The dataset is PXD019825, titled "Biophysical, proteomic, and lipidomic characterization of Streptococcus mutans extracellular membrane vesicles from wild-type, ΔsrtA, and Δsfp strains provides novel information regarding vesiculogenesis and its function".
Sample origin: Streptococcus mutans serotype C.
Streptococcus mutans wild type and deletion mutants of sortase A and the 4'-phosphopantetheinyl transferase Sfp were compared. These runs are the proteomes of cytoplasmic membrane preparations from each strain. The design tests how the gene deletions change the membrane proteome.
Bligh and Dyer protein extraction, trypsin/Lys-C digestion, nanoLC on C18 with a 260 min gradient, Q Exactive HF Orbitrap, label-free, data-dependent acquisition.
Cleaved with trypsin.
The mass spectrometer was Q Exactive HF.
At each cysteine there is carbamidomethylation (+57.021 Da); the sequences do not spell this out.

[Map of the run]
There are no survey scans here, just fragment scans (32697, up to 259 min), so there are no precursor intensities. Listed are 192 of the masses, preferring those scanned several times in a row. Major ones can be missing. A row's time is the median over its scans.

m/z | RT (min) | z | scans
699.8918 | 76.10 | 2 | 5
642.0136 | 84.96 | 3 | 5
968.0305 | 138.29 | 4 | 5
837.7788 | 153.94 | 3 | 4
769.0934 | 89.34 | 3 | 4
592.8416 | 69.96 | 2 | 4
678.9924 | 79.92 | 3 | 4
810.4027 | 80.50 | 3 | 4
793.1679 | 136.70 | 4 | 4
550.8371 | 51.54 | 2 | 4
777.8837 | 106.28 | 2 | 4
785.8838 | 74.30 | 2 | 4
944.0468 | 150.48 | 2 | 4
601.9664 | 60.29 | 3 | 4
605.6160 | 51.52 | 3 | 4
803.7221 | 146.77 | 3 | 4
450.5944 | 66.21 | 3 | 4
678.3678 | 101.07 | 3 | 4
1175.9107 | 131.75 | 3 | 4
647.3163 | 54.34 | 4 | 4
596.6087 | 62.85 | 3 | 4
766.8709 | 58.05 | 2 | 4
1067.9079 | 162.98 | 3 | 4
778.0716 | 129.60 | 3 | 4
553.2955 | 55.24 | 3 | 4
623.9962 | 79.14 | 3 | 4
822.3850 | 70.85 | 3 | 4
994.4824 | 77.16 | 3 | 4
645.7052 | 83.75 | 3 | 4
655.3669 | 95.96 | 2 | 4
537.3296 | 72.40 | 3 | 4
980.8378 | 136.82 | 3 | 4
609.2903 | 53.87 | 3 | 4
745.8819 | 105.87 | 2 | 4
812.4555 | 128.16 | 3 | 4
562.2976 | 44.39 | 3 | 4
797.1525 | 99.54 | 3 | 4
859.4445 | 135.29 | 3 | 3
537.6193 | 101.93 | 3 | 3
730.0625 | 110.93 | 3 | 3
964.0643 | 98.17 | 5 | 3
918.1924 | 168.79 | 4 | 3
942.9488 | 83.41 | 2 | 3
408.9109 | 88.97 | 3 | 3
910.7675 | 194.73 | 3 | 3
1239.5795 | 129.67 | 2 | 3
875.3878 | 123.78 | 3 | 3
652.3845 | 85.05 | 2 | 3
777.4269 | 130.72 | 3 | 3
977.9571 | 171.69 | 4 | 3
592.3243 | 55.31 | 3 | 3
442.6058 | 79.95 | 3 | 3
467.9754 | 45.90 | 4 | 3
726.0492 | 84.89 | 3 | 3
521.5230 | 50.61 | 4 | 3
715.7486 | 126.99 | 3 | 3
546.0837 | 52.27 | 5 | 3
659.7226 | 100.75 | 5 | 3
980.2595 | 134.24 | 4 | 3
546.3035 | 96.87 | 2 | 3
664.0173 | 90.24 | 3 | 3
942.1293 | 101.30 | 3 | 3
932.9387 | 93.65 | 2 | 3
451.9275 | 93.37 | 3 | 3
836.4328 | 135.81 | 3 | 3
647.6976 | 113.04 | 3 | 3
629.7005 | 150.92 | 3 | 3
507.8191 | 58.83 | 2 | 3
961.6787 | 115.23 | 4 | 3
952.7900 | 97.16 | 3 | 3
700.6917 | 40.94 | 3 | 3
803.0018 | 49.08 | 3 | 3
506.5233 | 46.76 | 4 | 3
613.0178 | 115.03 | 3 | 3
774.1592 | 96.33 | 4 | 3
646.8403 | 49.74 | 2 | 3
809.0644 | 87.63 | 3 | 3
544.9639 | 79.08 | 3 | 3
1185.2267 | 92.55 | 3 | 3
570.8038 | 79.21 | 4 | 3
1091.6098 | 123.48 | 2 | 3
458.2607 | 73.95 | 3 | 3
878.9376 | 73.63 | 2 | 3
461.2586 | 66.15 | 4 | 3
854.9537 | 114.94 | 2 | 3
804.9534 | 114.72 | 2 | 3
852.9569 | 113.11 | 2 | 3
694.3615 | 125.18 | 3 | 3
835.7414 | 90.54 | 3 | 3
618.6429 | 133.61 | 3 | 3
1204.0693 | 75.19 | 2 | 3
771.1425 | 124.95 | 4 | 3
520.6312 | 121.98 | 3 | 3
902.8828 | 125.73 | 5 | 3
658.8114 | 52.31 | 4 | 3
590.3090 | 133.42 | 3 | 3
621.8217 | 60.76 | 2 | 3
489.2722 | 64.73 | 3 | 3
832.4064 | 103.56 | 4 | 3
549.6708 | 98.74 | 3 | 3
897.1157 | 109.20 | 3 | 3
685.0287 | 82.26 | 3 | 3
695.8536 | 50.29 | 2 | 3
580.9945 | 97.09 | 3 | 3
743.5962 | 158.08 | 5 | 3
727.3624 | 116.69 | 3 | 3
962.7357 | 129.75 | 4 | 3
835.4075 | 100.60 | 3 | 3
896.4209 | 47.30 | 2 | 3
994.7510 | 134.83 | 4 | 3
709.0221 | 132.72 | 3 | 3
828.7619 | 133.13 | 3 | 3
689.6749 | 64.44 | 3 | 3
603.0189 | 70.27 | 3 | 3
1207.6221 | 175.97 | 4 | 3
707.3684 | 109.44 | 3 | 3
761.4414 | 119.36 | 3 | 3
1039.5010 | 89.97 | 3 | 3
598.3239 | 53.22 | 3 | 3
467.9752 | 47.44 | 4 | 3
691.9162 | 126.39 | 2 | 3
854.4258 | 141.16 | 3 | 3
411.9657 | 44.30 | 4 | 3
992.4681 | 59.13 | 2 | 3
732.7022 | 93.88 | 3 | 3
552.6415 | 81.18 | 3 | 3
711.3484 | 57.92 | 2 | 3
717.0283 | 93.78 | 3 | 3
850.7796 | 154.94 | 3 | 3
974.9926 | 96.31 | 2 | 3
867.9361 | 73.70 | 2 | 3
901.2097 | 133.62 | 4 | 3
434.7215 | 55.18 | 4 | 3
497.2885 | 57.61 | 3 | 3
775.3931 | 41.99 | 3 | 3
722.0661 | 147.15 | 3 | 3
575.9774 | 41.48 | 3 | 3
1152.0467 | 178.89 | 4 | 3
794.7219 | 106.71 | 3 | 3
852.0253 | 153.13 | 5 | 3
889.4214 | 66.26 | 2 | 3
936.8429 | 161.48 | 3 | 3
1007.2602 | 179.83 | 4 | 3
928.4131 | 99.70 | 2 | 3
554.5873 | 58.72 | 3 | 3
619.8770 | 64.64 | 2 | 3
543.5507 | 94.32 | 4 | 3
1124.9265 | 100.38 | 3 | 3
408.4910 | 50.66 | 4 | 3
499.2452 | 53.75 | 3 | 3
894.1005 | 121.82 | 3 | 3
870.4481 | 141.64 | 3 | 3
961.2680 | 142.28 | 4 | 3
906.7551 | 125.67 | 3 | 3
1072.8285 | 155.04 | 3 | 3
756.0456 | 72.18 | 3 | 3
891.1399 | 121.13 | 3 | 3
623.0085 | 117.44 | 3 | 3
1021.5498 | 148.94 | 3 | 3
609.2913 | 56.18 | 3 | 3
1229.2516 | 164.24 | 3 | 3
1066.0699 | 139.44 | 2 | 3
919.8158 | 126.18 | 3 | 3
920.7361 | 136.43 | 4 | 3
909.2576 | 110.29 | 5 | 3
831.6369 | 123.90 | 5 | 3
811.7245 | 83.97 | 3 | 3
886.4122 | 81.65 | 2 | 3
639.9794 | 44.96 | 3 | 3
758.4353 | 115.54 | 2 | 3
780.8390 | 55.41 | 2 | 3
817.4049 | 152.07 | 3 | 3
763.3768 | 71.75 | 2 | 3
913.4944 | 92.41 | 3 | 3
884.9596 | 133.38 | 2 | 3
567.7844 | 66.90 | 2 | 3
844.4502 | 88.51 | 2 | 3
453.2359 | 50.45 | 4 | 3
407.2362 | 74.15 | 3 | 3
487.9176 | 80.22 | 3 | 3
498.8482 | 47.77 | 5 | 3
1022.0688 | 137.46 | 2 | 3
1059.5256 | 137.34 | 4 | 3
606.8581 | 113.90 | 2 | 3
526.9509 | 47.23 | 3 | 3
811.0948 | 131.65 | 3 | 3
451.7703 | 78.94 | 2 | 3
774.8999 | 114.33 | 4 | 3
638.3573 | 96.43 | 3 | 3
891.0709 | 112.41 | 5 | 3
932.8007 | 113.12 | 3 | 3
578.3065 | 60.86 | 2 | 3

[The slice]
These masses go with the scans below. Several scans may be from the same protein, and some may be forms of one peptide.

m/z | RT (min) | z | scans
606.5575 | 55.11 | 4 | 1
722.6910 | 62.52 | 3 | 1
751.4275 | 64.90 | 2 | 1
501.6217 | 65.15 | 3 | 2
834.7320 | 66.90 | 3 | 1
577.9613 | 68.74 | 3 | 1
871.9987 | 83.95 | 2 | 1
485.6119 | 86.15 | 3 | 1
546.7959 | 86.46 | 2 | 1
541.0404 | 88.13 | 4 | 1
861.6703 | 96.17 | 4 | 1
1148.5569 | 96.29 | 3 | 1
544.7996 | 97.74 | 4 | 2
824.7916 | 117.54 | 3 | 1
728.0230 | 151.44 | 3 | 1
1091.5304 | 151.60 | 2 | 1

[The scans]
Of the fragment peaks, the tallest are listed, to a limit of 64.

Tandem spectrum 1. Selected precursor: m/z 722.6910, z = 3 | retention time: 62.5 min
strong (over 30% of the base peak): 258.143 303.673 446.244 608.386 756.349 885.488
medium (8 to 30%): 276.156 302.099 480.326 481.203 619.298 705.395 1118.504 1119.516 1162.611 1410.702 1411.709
Call: RPLIQNYYNFTHIDDEK
Conf.: 0.99
Source protein: Protease (SMU_759, Q8DUX5)
Marked peaks: [(258.143, "y2-H2O"), (276.156, "y2"), (480.326, "b4"), (481.203, "int(HIDD)"), (608.386, "b5"), (619.298, "y5"), (705.395, "b6-NH3"), (756.349, "y6"), (885.488, "b7"), (1118.504, "y9"), (1119.516, "y9 isotope"), (1162.611, "b9"), (1410.702, "b11"), (1411.709, "b11 isotope")]

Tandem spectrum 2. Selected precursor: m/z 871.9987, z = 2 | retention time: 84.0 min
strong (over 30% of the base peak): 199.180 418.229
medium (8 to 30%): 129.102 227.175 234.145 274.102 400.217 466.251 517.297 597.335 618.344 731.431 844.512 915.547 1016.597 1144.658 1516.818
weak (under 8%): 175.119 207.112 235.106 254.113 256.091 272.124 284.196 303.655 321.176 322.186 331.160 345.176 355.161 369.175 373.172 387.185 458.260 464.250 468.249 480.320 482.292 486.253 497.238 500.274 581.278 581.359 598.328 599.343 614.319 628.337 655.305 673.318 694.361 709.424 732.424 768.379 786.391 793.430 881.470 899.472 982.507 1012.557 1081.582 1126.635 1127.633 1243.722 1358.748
Call: LIGTDVQTAILTVPSSK
Conf.: 0.99
Source protein: Redox-sensing transcriptional repressor Rex (rex, Q8DU91)
Marked peaks: [(129.102, "y1-H2O"), (199.180, "a2"), (227.175, "b2"), (234.145, "y2"), (254.113, "int(PSS-H2O)"), (256.091, "int(GTD-H2O)"), (272.124, "int(PSS)"), (274.102, "int(GTD)"), (284.196, "b3"), (321.176, "y3"), (373.172, "int(GTDV)"), (387.185, "int(IGTD)"), (400.217, "y4-H2O"), (418.229, "y4"), (500.274, "b5"), (517.297, "y5"), (599.343, "b6"), (618.344, "y6"), (731.431, "y7"), (844.512, "y8"), (881.470, "b9-H2O"), (915.547, "y9"), (1012.557, "b10"), (1016.597, "y10"), (1126.635, "y11-H2O"), (1127.633, "y11-NH3"), (1144.658, "y11"), (1243.722, "y12"), (1358.748, "y13"), (1516.818, "y15")]
Apparently also in the isolation window: ALHDNFSIKEGLM[Oxidation]TTIHAYTGDQMVLDGPHR/4 at m/z 871.68, with y1 175.119, b3 322.186, y4 466.251, y5 581.278, y6 694.361, y7 793.430

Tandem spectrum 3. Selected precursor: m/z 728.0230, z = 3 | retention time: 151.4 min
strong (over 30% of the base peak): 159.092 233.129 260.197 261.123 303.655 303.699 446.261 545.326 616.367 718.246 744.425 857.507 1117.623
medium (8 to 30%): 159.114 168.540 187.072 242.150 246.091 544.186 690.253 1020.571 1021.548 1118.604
Call: MNWEEFLDPYIQAVGELK
Conf.: 0.99
Source protein: GTP pyrophosphokinase family protein (IGS65_003010, A0AAX1K4L0)
Marked peaks: [(159.092, "immonium W"), (187.072, "int(GE)"), (233.129, "int(PY-CO)"), (242.150, "int(IQ)"), (246.091, "b2"), (260.197, "y2"), (261.123, "int(PY)"), (446.261, "y4"), (544.186, "b4-NH3"), (545.326, "y5"), (616.367, "y6"), (690.253, "b5"), (744.425, "y7"), (857.507, "y8"), (1020.571, "y9"), (1117.623, "y10")]

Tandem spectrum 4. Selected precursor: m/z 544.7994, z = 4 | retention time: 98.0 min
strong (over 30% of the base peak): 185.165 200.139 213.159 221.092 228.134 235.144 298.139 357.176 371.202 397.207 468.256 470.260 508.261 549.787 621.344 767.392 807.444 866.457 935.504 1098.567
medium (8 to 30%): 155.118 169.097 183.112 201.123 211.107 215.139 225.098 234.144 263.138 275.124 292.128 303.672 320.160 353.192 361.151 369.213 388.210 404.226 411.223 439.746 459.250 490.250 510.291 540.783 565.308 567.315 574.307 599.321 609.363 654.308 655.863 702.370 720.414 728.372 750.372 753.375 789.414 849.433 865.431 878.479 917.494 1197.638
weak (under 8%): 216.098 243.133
Call: NLEIPAEVLVYGASVIHHSK
Conf.: 0.99
Source protein: Protease (SMU_759, Q8DUX5)
Marked peaks: [(169.097, "int(PA)"), (185.165, "int(VL-CO)"), (200.139, "a2"), (211.107, "b2-NH3"), (213.159, "int(VL)"), (215.139, "int(LE-CO)"), (216.098, "int(GAS)"), (221.092, "int(YG)"), (225.098, "int(HS)"), (228.134, "b2"), (234.144, "y2"), (235.144, "int(VY-CO)"), (243.133, "int(LE)"), (263.138, "int(VY)"), (275.124, "int(HH)"), (292.128, "int(YGA)"), (298.139, "int(PAE)"), (320.160, "int(VYG)"), (353.192, "y3-H2O"), (357.176, "b3"), (371.202, "y3"), (388.210, "int(IHH)"), (397.207, "int(PAEV)"), (404.226, "y7++"), (411.223, "int(EIPA)"), (439.746, "y8++"), (459.250, "y9-H2O++"), (468.256, "y9++"), (470.260, "b4"), (490.250, "y4-H2O"), (508.261, "y4"), (510.291, "int(PAEVL)"), (540.783, "y10-H2O++"), (549.787, "y10++"), (567.315, "b5"), (599.321, "y11++"), (609.363, "int(PAEVLV)"), (621.344, "y5"), (655.863, "y12++"), (720.414, "y6"), (750.372, "b7-NH3"), (767.392, "b7"), (807.444, "y7"), (849.433, "b8-NH3"), (866.457, "b8"), (878.479, "y8"), (917.494, "y9-H2O"), (935.504, "y9"), (1098.567, "y10"), (1197.638, "y11")]

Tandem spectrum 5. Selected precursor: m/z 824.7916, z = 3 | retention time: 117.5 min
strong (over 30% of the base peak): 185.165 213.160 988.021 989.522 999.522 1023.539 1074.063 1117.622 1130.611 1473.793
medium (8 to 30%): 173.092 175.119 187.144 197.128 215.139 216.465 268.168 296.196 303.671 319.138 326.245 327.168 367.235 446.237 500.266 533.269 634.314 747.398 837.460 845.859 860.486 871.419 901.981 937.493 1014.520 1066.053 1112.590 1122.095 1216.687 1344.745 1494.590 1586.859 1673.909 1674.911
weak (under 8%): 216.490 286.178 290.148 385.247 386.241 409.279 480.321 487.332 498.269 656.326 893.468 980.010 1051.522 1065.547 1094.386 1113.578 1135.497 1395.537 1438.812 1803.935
Call: IVITATAESIEQVKELLTSGVDR
Conf.: 0.99
Source protein: Protease (SMU_759, Q8DUX5)
Marked peaks: [(173.092, "int(TA)"), (175.119, "y1"), (185.165, "a2"), (187.144, "int(IT-CO)"), (197.128, "int(IT-H2O)"), (213.160, "b2"), (215.139, "int(IT)"), (268.168, "int(ITA-H2O)"), (286.178, "int(ITA)"), (290.148, "y2"), (326.245, "b3"), (385.247, "int(VITA)"), (409.279, "b4-H2O"), (446.237, "y4"), (480.321, "b5-H2O"), (533.269, "y5"), (634.314, "y6"), (747.398, "y7"), (837.460, "y15++"), (860.486, "y8"), (893.468, "y16-NH3++"), (901.981, "y16++"), (937.493, "y17++"), (988.021, "y18++"), (989.522, "y9"), (1014.520, "y19-H2O++"), (1023.539, "y19++"), (1065.547, "y20-NH3++"), (1066.053, "y20-NH3++ isotope"), (1074.063, "y20++"), (1117.622, "y10"), (1122.095, "y21-NH3++"), (1130.611, "y21++"), (1216.687, "y11"), (1344.745, "y12"), (1473.793, "y13"), (1586.859, "y14"), (1673.909, "y15"), (1674.911, "y15 isotope")]

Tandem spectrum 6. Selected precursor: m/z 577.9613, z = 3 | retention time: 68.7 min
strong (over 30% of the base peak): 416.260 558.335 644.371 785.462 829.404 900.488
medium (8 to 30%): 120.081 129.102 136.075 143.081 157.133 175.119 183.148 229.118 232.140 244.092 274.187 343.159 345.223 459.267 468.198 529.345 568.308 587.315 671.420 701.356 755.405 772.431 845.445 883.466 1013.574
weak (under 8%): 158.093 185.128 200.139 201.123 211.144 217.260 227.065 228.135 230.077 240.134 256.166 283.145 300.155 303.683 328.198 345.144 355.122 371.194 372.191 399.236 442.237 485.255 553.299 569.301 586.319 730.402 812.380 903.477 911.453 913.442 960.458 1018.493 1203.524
Call: KENLTQDMQDIAGLR
Conf.: 0.99
Source protein: GTP pyrophosphokinase family protein (IGS65_003010, A0AAX1K4L0)
Marked peaks: [(158.093, "y1-NH3"), (175.119, "y1"), (240.134, "b2-H2O"), (300.155, "int(DIA)"), (328.198, "y3-NH3"), (345.223, "y3"), (372.191, "b3"), (399.236, "y4-NH3"), (416.260, "y4"), (529.345, "y5"), (568.308, "b5-H2O"), (586.319, "b5"), (644.371, "y6"), (755.405, "y7-NH3"), (772.431, "y7"), (812.380, "b7-NH3"), (829.404, "b7"), (903.477, "y8"), (1018.493, "y9"), (1203.524, "b10")]

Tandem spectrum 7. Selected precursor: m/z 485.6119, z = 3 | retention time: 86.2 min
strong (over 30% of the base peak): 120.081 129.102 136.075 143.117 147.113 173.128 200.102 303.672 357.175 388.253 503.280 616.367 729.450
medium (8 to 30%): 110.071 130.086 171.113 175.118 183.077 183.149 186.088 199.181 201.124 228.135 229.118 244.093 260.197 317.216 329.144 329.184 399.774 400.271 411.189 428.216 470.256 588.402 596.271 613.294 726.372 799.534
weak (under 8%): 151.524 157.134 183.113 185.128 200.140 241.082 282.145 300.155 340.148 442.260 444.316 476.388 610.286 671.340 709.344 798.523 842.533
Call: AQEVANILIDAGIK
Conf.: 0.99
Source protein: Redox-sensing transcriptional repressor Rex (rex, Q8DU91)
Marked peaks: [(129.102, "y1-H2O"), (130.086, "y1-NH3"), (143.117, "int(VA-CO)"), (147.113, "y1"), (171.113, "int(VA)"), (183.077, "b2-NH3"), (186.088, "int(AN)"), (200.102, "b2"), (200.140, "int(NI-CO)"), (201.124, "int(EV-CO)"), (228.135, "int(NI)"), (229.118, "int(EV)"), (244.093, "int(DAG)"), (260.197, "y2"), (282.145, "int(EVA-H2O)"), (300.155, "int(EVA)"), (317.216, "y3"), (329.144, "b3"), (357.175, "int(QEV)"), (388.253, "y4"), (411.189, "b4-NH3"), (428.216, "b4"), (503.280, "y5"), (596.271, "b6-NH3"), (613.294, "b6"), (616.367, "y6"), (709.344, "b7-NH3"), (726.372, "b7"), (729.450, "y7"), (842.533, "y8")]

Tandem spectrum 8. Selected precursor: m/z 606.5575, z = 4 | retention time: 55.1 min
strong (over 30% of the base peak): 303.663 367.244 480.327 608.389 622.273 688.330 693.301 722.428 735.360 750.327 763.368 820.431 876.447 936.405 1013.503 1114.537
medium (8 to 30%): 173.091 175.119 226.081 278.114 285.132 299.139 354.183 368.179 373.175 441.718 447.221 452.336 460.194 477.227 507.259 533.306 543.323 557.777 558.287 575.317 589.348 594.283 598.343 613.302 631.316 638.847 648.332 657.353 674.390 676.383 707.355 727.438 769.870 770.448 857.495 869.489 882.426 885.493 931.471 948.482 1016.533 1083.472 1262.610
Compared with scan 1, the neutral mass is about 257.15 Da heavier. Recurring here: that scan's b4, b5 and b7. Moved by the same mass: scan 1's y2 to 533.306 (y4 here), y5 to 876.447 (y7 here), y6 to 1013.503 (y8 here).
Call: RPLIQNYYNFTHIDDEKTR
Conf.: 0.99
Source protein: Protease (SMU_759, Q8DUX5)
Marked peaks: [(175.119, "y1"), (278.114, "int(NY)"), (367.244, "b3"), (373.175, "y6-H2O++"), (452.336, "a4"), (480.327, "b4"), (507.259, "y8++"), (533.306, "y4"), (557.777, "y9++"), (608.389, "b5"), (631.316, "y10++"), (648.332, "y5"), (688.330, "y11++"), (722.428, "b6"), (763.368, "y6"), (769.870, "y12++"), (857.495, "a7"), (876.447, "y7"), (885.493, "b7"), (1013.503, "y8"), (1114.537, "y9")]
Apparently also in the isolation window: AEHFHLFWGSESQDK/3 at m/z 606.61, with y4 477.227, b5 622.273, b6 735.360, y7 750.327, b7 882.426, y8 936.405, y9 1083.472

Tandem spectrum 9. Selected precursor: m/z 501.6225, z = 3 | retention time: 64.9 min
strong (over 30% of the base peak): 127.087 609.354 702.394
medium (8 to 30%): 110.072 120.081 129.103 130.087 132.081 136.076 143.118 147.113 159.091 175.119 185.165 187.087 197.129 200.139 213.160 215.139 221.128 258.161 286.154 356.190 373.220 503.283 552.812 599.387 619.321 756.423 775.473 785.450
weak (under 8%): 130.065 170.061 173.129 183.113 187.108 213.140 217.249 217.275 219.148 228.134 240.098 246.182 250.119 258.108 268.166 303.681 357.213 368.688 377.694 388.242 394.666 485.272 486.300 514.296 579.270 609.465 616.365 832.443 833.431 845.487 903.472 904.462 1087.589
Call: IVITATAESIEQVK with an M+1 precursor
Conf.: 0.99
Source protein: Protease (SMU_759, Q8DUX5)
Marked peaks: [(129.103, "y1-H2O"), (130.087, "y1-NH3"), (147.113, "y1"), (185.165, "a2"), (213.160, "b2"), (246.182, "y2"), (357.213, "y3-NH3"), (485.272, "y4-H2O"), (503.283, "y4"), (599.387, "b6"), (616.365, "y5"), (832.443, "y7"), (903.472, "y8")]

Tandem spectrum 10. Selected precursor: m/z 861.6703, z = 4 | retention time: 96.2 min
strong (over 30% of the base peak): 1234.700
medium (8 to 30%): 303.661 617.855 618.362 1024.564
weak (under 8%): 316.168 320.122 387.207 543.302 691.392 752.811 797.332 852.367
Call: IAMAFDTDDNEQVGQTTSDGIPIYGISSIKEK
Conf.: 0.60
Source protein: Redox-sensing transcriptional repressor Rex (rex, Q8DU91), if the peptide is right
Marked peaks: [(316.168, "b3"), (387.207, "b4"), (617.855, "y11++"), (618.362, "y11++ isotope"), (691.392, "y6"), (1024.564, "y9"), (1234.700, "y11")]

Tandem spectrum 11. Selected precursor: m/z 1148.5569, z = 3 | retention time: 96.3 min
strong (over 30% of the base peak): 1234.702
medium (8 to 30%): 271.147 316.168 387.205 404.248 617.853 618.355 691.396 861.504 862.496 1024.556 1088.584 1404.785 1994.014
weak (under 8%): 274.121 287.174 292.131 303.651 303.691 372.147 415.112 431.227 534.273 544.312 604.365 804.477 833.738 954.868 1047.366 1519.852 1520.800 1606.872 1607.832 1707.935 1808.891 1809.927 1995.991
Call: IAMAFDTDDNEQVGQTTSDGIPIYGISSIKEK
Conf.: 0.90
Source protein: Redox-sensing transcriptional repressor Rex (rex, Q8DU91)
Marked peaks: [(274.121, "int(AMA)"), (316.168, "b3"), (372.147, "int(NEQ)"), (387.205, "b4"), (404.248, "y3"), (431.227, "int(PIYG)"), (534.273, "b5"), (544.312, "int(PIYGI)"), (604.365, "y5"), (617.853, "y11++"), (618.355, "y11++ isotope"), (691.396, "y6"), (804.477, "y7"), (861.504, "y8"), (1024.556, "y9"), (1234.702, "y11"), (1404.785, "y13"), (1519.852, "y14"), (1606.872, "y15"), (1707.935, "y16"), (1994.014, "y19")]

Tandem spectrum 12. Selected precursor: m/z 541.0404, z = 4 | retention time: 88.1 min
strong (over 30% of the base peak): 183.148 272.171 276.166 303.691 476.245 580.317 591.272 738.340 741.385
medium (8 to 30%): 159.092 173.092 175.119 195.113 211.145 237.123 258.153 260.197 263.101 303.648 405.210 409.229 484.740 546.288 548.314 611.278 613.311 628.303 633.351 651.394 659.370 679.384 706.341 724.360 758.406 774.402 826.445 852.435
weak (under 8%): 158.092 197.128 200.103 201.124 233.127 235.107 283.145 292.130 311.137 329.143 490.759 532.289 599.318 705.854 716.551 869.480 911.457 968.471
Call: QIRDDIKEAQLLFDAETR
Conf.: 0.90
Source protein: GTP pyrophosphokinase family protein (IGS65_003010, A0AAX1K4L0)
Marked peaks: [(158.092, "y1-NH3"), (175.119, "y1"), (200.103, "int(AQ)"), (235.107, "int(FD-CO)"), (258.153, "y2-H2O"), (263.101, "int(FD)"), (276.166, "y2"), (329.143, "int(EAQ)"), (405.210, "y3"), (476.245, "y4"), (490.759, "b8-H2O++"), (591.272, "y5"), (599.318, "b10++"), (611.278, "b5-NH3"), (628.303, "b5"), (724.360, "b6-NH3"), (738.340, "y6"), (741.385, "b6"), (758.406, "y13-H2O++"), (869.480, "b7")]

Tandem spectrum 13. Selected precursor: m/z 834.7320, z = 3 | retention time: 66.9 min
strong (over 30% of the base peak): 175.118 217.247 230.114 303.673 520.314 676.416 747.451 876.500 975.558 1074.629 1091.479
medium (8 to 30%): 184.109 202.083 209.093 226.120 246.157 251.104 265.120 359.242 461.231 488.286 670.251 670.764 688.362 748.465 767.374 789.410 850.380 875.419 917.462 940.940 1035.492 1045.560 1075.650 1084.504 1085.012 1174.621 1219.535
Call: LGYSSLMTDGSQSEKQTAEEIAR with an M+1 precursor
Conf.: 0.99
Source protein: Uncharacterized protein (SMU_1587c, Q8DT11)
Marked peaks: [(175.118, "y1"), (246.157, "y2"), (359.242, "y3"), (488.286, "y4"), (688.362, "y6"), (767.374, "y14++"), (789.410, "y7"), (875.419, "y16++"), (917.462, "y8"), (940.940, "y17++"), (1045.560, "y9"), (1084.504, "y20++"), (1085.012, "y20++ isotope"), (1174.621, "y10")]

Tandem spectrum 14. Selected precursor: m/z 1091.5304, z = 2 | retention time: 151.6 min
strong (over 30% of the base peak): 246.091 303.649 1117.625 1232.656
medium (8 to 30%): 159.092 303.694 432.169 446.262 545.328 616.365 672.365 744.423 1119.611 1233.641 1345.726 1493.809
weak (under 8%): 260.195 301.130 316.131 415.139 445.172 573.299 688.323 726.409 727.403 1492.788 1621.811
The same neutral mass as scan 3, at another charge and at about the same time. Recurring here: scan 3's b2, y2, y4, y5, y6, y7 and y10.
Call: MNWEEFLDPYIQAVGELK
Conf.: 0.99
Source protein: GTP pyrophosphokinase family protein (IGS65_003010, A0AAX1K4L0)
Marked peaks: [(159.092, "immonium W"), (246.091, "b2"), (260.195, "y2"), (301.130, "int(NW)"), (316.131, "int(WE)"), (415.139, "b3-NH3"), (432.169, "b3"), (445.172, "int(WEE)"), (446.262, "y4"), (545.328, "y5"), (573.299, "int(PYIQA)"), (616.365, "y6"), (672.365, "int(PYIQAV)"), (726.409, "y7-H2O"), (727.403, "y7-NH3"), (744.423, "y7"), (1117.625, "y10"), (1232.656, "y11"), (1345.726, "y12"), (1492.788, "y13")]

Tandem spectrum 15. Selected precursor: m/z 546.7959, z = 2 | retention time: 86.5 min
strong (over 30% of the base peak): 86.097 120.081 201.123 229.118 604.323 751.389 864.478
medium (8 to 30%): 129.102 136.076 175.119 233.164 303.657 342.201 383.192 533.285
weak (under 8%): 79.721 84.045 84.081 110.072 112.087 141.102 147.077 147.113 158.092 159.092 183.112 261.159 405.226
Call: DILFAQMVR
Conf.: 0.99
Source protein: Uncharacterized protein (SMU_1587c, Q8DT11)
Marked peaks: [(84.045, "immonium Q-NH3"), (86.097, "immonium L/I"), (112.087, "immonium R-NH3"), (120.081, "immonium F"), (158.092, "y1-NH3"), (175.119, "y1"), (201.123, "a2"), (229.118, "b2"), (233.164, "int(LF-CO)"), (261.159, "int(LF)"), (342.201, "b3"), (405.226, "y3"), (533.285, "y4"), (604.323, "y5"), (751.389, "y6"), (864.478, "y7")]

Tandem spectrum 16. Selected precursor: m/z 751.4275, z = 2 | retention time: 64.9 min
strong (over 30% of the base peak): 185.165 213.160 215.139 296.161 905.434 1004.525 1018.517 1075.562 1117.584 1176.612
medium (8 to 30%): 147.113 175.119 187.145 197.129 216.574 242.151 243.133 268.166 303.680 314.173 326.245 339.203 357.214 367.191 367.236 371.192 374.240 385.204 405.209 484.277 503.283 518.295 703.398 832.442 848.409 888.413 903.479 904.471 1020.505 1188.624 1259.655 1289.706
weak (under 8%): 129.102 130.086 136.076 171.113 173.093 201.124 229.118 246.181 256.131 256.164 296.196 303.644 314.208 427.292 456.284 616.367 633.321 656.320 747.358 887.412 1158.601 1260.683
Compared with scan 5, this peptide measures about 970.51 Da lighter. The peaks in common include that scan's b2 and b3. Moved by the same mass: that scan's y10 to 147.113 (y1 here), y11 to 246.181 (y2 here), y12 to 374.240 (y3 here), y13 to 503.283 (y4 here), y15 to 703.398 (y6 here).
Call: IVITATAESIEQVK
Conf.: 0.99
Source protein: Protease (SMU_759, Q8DUX5)
Marked peaks: [(129.102, "y1-H2O"), (130.086, "y1-NH3"), (147.113, "y1"), (185.165, "a2"), (213.160, "b2"), (246.181, "y2"), (296.196, "int(VIT-H2O)"), (314.208, "int(VIT)"), (326.245, "b3"), (357.214, "y3-NH3"), (371.192, "int(IEQ)"), (374.240, "y3"), (427.292, "b4"), (503.283, "y4"), (616.367, "y5"), (703.398, "y6"), (832.442, "y7"), (903.479, "y8"), (1004.525, "y9"), (1075.562, "y10"), (1158.601, "y11-H2O"), (1176.612, "y11"), (1289.706, "y12")]

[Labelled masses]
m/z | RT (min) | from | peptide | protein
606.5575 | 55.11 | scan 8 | RPLIQNYYNFTHIDDEKTR | Protease (Q8DUX5)
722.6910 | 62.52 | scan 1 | RPLIQNYYNFTHIDDEK | Protease (Q8DUX5)
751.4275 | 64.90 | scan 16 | IVITATAESIEQVK | Protease (Q8DUX5)
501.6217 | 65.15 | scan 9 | IVITATAESIEQVK with an M+1 precursor | Protease (Q8DUX5)
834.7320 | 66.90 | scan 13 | LGYSSLMTDGSQSEKQTAEEIAR with an M+1 precursor | Uncharacterized protein (Q8DT11)
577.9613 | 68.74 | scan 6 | KENLTQDMQDIAGLR | GTP pyrophosphokinase family protein (A0AAX1K4L0)
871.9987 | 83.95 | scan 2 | LIGTDVQTAILTVPSSK | rex
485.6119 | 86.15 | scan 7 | AQEVANILIDAGIK | rex
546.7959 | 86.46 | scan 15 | DILFAQMVR | Uncharacterized protein (Q8DT11)
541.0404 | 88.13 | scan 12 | QIRDDIKEAQLLFDAETR | GTP pyrophosphokinase family protein (A0AAX1K4L0)
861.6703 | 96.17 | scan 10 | IAMAFDTDDNEQVGQTTSDGIPIYGISSIKEK (uncertain) | rex, if the peptide is right
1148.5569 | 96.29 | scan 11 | IAMAFDTDDNEQVGQTTSDGIPIYGISSIKEK | rex
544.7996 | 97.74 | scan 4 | NLEIPAEVLVYGASVIHHSK | Protease (Q8DUX5)
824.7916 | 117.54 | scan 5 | IVITATAESIEQVKELLTSGVDR | Protease (Q8DUX5)
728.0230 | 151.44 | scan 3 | MNWEEFLDPYIQAVGELK | GTP pyrophosphokinase family protein (A0AAX1K4L0)
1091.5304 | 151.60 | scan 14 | MNWEEFLDPYIQAVGELK | GTP pyrophosphokinase family protein (A0AAX1K4L0)

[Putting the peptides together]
- Scans 1, 4, 5, 8, 9 and 16: 5 peptides of Protease (SMU_759, Q8DUX5). These scans cover residues 4-26 and 154-192 of its 308 residues.
- Scans 2, 7 and 11: 3 peptides of Redox-sensing transcriptional repressor Rex (rex, Q8DU91). These scans cover residues 112-174 of its 213 residues. Scan 10 may belong here too.
- Scans 3, 6, 12 and 14: 3 peptides of GTP pyrophosphokinase family protein (IGS65_003010, A0AAX1K4L0). These scans cover residues 1-18, 61-75 and 187-204 of its 221 residues.
- Scans 13 and 15: 2 peptides of Uncharacterized protein (SMU_1587c, Q8DT11). These scans cover residues 159-167 and 173-195 of its 212 residues.